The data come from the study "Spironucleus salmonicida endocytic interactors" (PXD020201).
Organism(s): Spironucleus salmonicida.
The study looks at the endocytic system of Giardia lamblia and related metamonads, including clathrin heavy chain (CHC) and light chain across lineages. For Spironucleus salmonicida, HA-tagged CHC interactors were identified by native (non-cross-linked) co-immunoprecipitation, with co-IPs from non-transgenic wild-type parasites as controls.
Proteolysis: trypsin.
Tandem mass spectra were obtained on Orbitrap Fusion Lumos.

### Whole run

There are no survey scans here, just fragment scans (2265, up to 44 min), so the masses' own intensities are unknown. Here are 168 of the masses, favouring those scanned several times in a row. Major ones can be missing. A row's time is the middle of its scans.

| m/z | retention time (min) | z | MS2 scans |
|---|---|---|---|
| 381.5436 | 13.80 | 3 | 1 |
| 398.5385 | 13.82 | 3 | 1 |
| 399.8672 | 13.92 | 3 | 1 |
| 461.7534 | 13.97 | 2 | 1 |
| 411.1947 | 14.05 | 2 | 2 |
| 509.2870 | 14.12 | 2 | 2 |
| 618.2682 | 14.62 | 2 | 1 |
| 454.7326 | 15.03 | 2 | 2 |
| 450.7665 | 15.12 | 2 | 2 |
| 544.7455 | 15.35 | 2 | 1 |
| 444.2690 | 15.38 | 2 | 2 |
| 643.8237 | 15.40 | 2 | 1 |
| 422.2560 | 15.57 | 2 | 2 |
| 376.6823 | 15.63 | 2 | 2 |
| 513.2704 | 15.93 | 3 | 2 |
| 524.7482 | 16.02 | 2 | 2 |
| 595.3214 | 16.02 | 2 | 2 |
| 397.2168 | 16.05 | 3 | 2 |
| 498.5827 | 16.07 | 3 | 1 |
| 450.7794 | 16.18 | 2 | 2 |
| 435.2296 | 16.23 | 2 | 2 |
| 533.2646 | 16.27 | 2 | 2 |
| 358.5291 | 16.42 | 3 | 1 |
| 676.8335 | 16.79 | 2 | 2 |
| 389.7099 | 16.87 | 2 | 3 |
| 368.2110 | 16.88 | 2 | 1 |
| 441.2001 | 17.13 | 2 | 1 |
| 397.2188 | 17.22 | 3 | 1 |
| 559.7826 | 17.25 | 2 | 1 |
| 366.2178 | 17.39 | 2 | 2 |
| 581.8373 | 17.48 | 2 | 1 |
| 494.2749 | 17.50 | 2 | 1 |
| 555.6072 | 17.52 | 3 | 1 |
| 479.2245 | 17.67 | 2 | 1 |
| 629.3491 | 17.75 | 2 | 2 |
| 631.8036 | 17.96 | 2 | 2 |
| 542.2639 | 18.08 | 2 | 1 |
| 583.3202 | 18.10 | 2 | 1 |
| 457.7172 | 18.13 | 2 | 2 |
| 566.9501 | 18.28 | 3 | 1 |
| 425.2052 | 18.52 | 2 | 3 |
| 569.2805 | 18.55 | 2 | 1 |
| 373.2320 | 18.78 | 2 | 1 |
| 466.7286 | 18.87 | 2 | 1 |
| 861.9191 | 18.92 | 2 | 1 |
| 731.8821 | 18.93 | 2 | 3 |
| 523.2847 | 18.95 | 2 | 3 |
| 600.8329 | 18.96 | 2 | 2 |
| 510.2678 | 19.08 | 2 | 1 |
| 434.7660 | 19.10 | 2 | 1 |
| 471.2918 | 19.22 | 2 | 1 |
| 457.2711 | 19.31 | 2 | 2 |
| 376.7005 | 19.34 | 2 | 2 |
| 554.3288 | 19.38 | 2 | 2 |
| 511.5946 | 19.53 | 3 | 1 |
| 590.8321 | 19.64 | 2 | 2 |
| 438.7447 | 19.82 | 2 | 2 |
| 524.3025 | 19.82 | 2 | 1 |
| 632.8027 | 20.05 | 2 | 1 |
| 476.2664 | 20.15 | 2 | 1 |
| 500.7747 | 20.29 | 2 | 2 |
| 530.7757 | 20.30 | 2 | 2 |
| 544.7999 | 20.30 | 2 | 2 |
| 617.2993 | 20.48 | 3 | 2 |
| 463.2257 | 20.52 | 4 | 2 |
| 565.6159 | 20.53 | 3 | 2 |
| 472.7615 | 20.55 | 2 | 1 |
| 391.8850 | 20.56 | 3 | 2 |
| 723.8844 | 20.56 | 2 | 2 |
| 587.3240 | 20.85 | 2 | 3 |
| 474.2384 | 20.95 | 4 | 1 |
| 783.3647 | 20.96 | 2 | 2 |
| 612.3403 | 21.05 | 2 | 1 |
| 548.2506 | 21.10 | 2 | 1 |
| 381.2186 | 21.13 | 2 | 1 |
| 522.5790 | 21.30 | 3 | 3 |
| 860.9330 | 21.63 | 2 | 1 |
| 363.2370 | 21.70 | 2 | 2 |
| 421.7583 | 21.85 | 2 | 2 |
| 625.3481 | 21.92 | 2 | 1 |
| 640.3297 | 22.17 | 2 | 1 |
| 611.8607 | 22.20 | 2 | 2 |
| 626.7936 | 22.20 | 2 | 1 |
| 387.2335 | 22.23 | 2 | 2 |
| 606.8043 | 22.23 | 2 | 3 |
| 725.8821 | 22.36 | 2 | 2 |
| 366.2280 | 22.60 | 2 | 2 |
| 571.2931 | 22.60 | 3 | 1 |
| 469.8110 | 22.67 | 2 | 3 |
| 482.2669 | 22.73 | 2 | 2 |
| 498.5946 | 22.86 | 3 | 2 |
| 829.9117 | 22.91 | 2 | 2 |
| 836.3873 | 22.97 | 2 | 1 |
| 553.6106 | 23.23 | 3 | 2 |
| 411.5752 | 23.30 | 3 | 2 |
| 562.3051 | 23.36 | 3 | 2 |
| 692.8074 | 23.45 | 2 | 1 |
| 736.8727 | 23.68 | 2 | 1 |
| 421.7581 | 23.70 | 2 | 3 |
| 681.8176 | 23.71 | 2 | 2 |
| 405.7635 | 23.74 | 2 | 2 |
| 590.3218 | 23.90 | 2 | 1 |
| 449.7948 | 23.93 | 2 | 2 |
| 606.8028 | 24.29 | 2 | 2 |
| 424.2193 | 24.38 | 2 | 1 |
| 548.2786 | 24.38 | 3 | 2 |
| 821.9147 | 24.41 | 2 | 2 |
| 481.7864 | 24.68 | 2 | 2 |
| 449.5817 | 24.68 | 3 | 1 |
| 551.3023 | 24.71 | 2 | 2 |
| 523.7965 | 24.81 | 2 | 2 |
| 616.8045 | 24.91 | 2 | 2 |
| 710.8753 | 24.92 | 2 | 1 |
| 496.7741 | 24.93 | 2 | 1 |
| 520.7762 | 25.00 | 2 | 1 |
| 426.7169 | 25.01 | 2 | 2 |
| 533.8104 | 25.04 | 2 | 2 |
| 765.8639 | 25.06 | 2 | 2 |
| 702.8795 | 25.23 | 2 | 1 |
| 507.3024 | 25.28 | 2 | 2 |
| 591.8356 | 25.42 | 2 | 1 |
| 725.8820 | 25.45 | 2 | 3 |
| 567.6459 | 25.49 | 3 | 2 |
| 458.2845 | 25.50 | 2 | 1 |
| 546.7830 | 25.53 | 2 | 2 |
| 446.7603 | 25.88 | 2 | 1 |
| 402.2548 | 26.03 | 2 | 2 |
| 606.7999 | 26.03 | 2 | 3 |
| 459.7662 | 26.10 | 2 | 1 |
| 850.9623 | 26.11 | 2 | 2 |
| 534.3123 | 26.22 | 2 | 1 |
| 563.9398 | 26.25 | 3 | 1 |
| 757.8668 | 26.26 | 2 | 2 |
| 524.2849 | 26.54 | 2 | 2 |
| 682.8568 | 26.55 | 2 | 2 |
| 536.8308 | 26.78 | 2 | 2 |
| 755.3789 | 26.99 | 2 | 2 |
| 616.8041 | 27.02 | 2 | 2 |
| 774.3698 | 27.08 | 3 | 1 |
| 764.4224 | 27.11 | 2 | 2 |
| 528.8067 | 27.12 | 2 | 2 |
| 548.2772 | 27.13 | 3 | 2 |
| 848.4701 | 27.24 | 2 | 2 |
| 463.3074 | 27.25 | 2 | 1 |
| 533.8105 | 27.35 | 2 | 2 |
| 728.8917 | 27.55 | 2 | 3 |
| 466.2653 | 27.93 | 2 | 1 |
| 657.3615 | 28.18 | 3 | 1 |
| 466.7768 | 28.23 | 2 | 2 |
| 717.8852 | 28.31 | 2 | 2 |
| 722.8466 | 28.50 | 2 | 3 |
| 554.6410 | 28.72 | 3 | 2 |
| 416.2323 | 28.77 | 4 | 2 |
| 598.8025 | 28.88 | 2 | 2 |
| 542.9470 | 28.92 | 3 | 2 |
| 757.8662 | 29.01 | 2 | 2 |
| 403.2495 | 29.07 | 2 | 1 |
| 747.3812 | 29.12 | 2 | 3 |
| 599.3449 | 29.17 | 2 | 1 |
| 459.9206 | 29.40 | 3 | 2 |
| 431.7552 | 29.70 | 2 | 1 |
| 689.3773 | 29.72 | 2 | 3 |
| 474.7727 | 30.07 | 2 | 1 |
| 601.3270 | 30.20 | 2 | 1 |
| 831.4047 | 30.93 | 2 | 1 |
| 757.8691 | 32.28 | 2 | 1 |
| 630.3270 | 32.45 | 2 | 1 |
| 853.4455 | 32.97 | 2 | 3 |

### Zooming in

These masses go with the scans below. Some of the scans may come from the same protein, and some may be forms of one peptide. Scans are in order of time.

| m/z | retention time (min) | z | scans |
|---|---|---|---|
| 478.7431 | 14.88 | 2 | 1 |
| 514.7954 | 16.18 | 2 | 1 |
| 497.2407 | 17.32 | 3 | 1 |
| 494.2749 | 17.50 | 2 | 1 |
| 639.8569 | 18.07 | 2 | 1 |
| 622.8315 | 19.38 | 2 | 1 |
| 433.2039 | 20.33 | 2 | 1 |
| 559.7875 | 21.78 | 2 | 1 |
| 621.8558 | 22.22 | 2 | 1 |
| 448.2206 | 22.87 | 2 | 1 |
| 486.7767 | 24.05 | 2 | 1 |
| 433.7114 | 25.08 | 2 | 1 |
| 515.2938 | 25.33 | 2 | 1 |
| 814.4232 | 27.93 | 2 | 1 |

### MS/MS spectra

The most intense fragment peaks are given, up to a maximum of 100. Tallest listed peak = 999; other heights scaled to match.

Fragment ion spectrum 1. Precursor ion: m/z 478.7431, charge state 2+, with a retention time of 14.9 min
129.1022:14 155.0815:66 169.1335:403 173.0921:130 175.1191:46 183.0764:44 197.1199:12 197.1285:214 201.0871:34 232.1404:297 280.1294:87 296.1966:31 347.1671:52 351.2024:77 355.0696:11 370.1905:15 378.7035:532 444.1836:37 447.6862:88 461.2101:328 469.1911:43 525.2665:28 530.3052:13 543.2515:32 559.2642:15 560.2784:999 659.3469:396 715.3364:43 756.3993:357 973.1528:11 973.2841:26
Explained peaks:
169.1335  int PV-CO
173.0921  a(2)
175.1191  y(1)
183.0764  b(2)-H2O
197.1285  int PV
201.0871  b(2)
232.1404  y(2)
280.1294  b(3)-H2O
296.1966  int PVV
347.1671  y(3)
370.1905  y(7)-NH3++
378.7035  y(7)++
444.1836  y(4)-NH3
461.2101  y(4)
525.2665  int PVVND
543.2515  y(5)-NH3
560.2784  y(5)
659.3469  y(6)
756.3993  y(7)
Peptide call: EAPVVNDGR
Chance of being right: 99%
Lower-ranked matches: nothing close

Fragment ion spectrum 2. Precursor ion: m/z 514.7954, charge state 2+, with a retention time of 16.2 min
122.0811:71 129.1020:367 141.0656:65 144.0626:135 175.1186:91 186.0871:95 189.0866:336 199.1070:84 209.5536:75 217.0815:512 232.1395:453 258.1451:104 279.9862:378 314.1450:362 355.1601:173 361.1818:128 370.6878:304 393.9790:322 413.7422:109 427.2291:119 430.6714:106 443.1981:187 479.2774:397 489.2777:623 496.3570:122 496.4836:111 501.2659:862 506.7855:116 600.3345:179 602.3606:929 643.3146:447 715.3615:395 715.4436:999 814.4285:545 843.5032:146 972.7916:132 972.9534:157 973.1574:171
Explained peaks:
175.1186  y(1)
186.0871  b(2)
232.1395  y(2)
258.1451  int KE
314.1450  b(3)
361.1818  y(3)
413.7422  y(7)-NH3++
427.2291  b(4)
479.2774  y(8)++
489.2777  y(4)
602.3606  y(5)
715.4436  y(6)
843.5032  y(7)
Peptide call: ANQLLKEGR
Chance of being right: 99%
Lower-ranked matches: nothing close
Further peaks fit a co-eluting peptide: SEVDVPEQK, 2+, precursor 515.76. Ions: b(2) 217.0815, y(4) 501.2659, y(5) 600.3345, y(6) 715.3615, y(7) 814.4285

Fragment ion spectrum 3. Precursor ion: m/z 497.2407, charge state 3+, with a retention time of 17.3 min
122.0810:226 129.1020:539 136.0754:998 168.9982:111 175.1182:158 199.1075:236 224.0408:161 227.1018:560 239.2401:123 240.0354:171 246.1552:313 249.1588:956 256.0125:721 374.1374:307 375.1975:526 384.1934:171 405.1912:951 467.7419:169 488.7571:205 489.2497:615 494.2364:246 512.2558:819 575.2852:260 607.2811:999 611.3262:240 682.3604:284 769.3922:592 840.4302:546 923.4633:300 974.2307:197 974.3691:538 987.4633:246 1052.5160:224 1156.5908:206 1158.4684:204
Explained peaks:
136.0754  Imm-Y
175.1182  y(1)
199.1075  int PE-CO
227.1018  int PE
246.1552  y(2)
249.1588  a(2)
374.1374  int PEM[+15.9949]
375.1975  y(3)
405.1912  y(11)+++
494.2364  y(9)++
512.2558  y(4)
575.2852  y(11)-CH4SO++
607.2811  y(11)++
611.3262  y(5)
682.3604  y(6)
769.3922  y(7)
840.4302  y(8)
923.4633  y(9)-CH4SO
987.4633  y(9)
Peptide call: IYPEM[+15.9949]ASAVHEAR
Chance of being right: 99%
Lower-ranked matches: nothing close

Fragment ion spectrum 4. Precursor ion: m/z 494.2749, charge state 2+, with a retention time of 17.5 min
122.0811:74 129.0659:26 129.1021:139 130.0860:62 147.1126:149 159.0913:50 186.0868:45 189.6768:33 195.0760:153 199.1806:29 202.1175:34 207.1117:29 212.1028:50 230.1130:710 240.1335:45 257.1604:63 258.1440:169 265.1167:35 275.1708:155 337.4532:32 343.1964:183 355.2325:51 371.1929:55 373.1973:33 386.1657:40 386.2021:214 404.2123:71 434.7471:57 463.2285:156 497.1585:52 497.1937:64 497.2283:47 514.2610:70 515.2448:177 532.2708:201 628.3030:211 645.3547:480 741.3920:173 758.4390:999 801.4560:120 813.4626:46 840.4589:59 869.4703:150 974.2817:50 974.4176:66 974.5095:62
Explained peaks:
129.1021  y(1)-H2O
130.0860  y(1)-NH3
147.1126  y(1)
202.1175  a(2)
212.1028  b(2)-H2O
230.1130  b(2)
257.1604  y(2)-H2O
258.1440  y(2)-NH3
275.1708  y(2)
343.1964  b(3)
355.2325  int QLL
371.1929  int LQE
386.1657  int QEQ
386.2021  y(3)-H2O
404.2123  y(3)
434.7471  y(7)-H2O++
514.2610  y(4)-H2O
515.2448  y(4)-NH3
532.2708  y(4)
645.3547  y(5)
758.4390  y(6)
869.4703  y(7)-NH3
Peptide call: TQLLQEQK
Chance of being right: 99%
Lower-ranked matches: nothing close

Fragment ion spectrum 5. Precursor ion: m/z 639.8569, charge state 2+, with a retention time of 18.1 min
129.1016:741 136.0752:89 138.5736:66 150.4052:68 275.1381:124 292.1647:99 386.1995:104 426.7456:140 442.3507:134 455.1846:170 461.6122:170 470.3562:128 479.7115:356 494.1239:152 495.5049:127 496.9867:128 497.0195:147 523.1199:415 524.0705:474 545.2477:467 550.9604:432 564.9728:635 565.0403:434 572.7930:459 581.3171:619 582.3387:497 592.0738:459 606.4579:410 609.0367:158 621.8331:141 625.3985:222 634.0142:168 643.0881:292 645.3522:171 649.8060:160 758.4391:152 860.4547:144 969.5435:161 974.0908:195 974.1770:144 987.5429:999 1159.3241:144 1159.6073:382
Explained peaks:
129.1016  y(1)-H2O
136.0752  Imm-Y
275.1381  b(2)-NH3
292.1647  b(2)
386.1995  y(3)-H2O
645.3522  y(5)
758.4391  y(6)
969.5435  y(8)-H2O
987.5429  y(8)
Peptide call: YKTQLLQEQK
Chance of being right: 90%
Lower-ranked matches: nothing close

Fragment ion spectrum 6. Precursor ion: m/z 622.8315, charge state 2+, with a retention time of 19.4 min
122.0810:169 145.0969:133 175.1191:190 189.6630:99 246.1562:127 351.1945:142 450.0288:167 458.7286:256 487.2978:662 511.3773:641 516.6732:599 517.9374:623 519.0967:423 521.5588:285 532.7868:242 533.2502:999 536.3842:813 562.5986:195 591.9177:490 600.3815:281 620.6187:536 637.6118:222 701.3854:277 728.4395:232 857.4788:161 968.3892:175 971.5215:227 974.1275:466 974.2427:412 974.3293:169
Explained peaks:
145.0969  a(2)
175.1191  y(1)
246.1562  y(2)
487.2978  y(4)
600.3815  y(5)
728.4395  y(6)
857.4788  y(7)
971.5215  y(8)
Peptide call: TATNEQILQAR
Chance of being right: 99%
Lower-ranked matches: nothing close

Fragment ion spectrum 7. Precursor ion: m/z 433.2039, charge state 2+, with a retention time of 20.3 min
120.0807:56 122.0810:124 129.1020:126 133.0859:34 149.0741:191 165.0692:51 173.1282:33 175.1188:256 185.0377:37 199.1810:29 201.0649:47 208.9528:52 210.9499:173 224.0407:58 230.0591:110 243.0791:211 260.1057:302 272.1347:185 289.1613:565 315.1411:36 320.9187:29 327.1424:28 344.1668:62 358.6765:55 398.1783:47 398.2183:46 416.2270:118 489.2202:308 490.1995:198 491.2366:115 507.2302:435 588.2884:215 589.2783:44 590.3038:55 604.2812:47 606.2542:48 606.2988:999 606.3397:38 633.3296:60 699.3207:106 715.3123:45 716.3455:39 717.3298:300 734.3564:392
Explained peaks: nothing assigned
Peptide call: unidentified

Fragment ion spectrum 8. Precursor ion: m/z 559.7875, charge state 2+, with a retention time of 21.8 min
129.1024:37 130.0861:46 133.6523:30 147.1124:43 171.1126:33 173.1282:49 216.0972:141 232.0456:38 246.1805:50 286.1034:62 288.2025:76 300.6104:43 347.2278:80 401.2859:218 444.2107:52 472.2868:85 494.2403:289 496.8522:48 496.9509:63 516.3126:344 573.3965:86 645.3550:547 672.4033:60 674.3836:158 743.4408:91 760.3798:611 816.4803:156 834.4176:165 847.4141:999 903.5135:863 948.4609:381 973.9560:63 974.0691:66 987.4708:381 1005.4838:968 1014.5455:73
Explained peaks:
171.1126  b(2)
288.2025  y(2)
401.2859  y(3)
494.2403  y(9)-H2O++
516.3126  y(4)
645.3550  y(5)
760.3798  y(6)
847.4141  y(7)
948.4609  y(8)
987.4708  y(9)-H2O
1005.4838  y(9)
Peptide call: LGTSDEDIIR
Chance of being right: 99%
Lower-ranked matches: nothing close

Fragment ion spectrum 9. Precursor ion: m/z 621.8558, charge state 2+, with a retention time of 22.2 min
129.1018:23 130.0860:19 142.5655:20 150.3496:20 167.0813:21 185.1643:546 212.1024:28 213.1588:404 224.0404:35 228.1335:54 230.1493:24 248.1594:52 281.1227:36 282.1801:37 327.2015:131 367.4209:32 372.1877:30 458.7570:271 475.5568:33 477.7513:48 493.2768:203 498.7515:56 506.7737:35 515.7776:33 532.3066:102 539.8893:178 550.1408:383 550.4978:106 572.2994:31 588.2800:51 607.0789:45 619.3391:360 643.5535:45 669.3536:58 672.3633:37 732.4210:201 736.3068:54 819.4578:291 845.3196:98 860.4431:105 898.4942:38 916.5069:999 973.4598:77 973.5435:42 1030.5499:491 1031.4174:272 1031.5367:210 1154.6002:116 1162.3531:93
Explained peaks:
129.1018  y(1)-H2O
130.0860  y(1)-NH3
185.1643  a(2)
212.1024  int NP
213.1588  b(2)
228.1335  int LN
230.1493  y(2)-H2O
248.1594  y(2)
327.2015  b(3)
372.1877  int ISGN
458.7570  y(9)++
493.2768  b(5)-H2O
506.7737  y(10)-H2O++
515.7776  y(10)++
532.3066  y(5)
619.3391  y(6)
732.4210  y(7)
819.4578  y(8)
898.4942  y(9)-H2O
916.5069  y(9)
1030.5499  y(10)
Peptide call: VLNPSISGNITK
Chance of being right: 99%
Lower-ranked matches: nothing close

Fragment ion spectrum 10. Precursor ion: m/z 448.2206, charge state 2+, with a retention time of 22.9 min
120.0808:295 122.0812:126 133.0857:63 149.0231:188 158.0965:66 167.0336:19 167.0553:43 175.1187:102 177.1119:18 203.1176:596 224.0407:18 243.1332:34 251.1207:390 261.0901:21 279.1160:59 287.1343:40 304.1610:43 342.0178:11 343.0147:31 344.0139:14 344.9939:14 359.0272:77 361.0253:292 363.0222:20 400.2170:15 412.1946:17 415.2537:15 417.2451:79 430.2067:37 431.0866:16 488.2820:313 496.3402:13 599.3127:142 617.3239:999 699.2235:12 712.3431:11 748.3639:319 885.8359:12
Explained peaks:
120.0808  Imm-F
175.1187  y(1)
243.1332  int LE
251.1207  a(2)
261.0901  int ME
279.1160  b(2)
287.1343  y(2)-NH3
304.1610  y(2)
400.2170  y(3)-NH3
417.2451  y(3)
488.2820  y(4)
599.3127  y(5)-H2O
617.3239  y(5)
748.3639  y(6)
Peptide call: FMEALER
Chance of being right: 99%
Lower-ranked matches: nothing close

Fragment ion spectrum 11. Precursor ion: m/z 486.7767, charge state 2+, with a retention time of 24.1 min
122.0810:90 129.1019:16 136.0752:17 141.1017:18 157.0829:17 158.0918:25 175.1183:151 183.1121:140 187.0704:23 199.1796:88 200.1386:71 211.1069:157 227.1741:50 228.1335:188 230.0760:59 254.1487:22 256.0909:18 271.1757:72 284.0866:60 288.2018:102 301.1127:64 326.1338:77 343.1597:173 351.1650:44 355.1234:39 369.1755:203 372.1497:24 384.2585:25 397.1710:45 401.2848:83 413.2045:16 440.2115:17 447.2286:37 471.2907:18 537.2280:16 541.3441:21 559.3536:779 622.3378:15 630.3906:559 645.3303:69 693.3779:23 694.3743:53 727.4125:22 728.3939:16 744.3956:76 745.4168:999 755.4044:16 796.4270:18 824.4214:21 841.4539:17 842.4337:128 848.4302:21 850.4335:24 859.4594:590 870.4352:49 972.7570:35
Explained peaks:
158.0918  y(1)-NH3
175.1183  y(1)
187.0704  int DA
199.1796  int LL-CO
200.1386  a(2)
211.1069  b(2)-NH3
227.1741  int LL
228.1335  b(2)
230.0760  int ND
271.1757  y(2)-NH3
288.2018  y(2)
301.1127  int NDA
326.1338  b(3)-NH3
343.1597  b(3)
372.1497  int NDAA
384.2585  y(3)-NH3
397.1710  b(4)-NH3
401.2848  y(3)
471.2907  y(4)-NH3
541.3441  y(5)-H2O
559.3536  y(5)
630.3906  y(6)
727.4125  y(7)-H2O
728.3939  y(7)-NH3
745.4168  y(7)
841.4539  y(8)-H2O
842.4337  y(8)-NH3
859.4594  y(8)
Peptide call: LNDAASLLR
Chance of being right: 99%
Lower-ranked matches: nothing close

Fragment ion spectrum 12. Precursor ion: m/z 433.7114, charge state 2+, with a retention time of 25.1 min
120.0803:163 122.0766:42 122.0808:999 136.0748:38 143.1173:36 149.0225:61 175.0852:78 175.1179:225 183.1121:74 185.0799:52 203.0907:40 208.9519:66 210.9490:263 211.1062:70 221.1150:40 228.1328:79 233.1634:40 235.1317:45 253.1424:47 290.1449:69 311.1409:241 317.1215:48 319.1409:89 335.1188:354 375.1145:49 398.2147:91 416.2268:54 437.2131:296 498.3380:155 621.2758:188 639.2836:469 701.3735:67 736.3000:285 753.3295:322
Explained peaks: nothing assigned
Peptide call: no reliable match

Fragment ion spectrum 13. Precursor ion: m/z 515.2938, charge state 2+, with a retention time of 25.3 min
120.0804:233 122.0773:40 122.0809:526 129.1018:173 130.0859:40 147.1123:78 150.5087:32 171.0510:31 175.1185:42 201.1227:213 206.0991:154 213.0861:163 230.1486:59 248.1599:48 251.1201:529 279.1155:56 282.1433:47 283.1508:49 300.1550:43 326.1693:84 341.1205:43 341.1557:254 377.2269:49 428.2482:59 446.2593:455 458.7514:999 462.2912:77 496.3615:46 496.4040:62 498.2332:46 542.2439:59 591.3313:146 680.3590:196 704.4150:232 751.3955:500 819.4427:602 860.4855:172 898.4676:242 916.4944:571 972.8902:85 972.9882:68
Explained peaks:
129.1018  y(1)-H2O
130.0859  y(1)-NH3
147.1123  y(1)
326.1693  b(3)
458.7514  y(8)++
462.2912  y(4)
591.3313  y(5)
704.4150  y(6)
819.4427  y(7)
916.4944  y(8)
Peptide call: IPDIETTLK
Chance of being right: 98%
Lower-ranked matches: nothing close

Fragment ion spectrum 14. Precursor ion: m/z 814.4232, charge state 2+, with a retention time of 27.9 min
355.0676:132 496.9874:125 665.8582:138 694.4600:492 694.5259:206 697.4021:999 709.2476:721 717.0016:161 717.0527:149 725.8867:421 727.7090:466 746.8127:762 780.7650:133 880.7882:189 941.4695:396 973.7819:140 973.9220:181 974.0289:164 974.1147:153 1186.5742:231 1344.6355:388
Explained peaks:
941.4695  y(7)
1186.5742  y(10)
1344.6355  y(12)
Peptide call: IGIGTGSTPLETYYR
Chance of being right: 60%
Lower-ranked matches: nothing close

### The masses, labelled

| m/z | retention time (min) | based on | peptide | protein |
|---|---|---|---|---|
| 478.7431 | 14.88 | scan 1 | EAPVVNDGR | Intraflagellar transport protein 122 (V6LHS2) |
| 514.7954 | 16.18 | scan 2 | ANQLLKEGR | Intraflagellar transport protein 122 (V6LHS2) |
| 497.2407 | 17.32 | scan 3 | IYPEM[+15.9949]ASAVHEAR | Intraflagellar transport protein 122 (V6LHS2) |
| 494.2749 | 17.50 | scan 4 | TQLLQEQK | Intraflagellar transport protein 122 (V6LHS2) |
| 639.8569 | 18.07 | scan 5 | YKTQLLQEQK | Intraflagellar transport protein 122 (V6LHS2) |
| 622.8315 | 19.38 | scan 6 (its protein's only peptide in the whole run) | TATNEQILQAR | Uncharacterized protein (V6LMH3) (rests on one peptide) |
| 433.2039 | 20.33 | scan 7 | unknown | - |
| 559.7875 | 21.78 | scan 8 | LGTSDEDIIR | Intraflagellar transport protein 122 (V6LHS2) |
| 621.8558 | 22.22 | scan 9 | VLNPSISGNITK | Intraflagellar transport protein 122 (V6LHS2) |
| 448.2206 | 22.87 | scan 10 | FMEALER | Intraflagellar transport protein 122 (V6LHS2) |
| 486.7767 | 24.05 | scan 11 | LNDAASLLR | Intraflagellar transport protein 122 (V6LHS2) |
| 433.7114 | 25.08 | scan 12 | unknown | - |
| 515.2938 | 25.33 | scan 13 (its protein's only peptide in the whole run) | IPDIETTLK | asparagine--tRNA ligase (V6LAQ9) (rests on one peptide) |
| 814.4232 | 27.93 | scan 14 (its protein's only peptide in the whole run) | IGIGTGSTPLETYYR (uncertain) | Uncharacterized protein (V6LTE6), if the peptide is right (rests on one peptide) |

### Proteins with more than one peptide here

- Scans 1, 2, 3, 4, 5, 8, 9, 10 and 11: 9 peptides of Intraflagellar transport protein 122 (SS50377_16101, V6LHS2). These scans cover residues 249-260, 862-881, 1052-1060, 1077-1105 and 1439-1447 of its 1534 residues.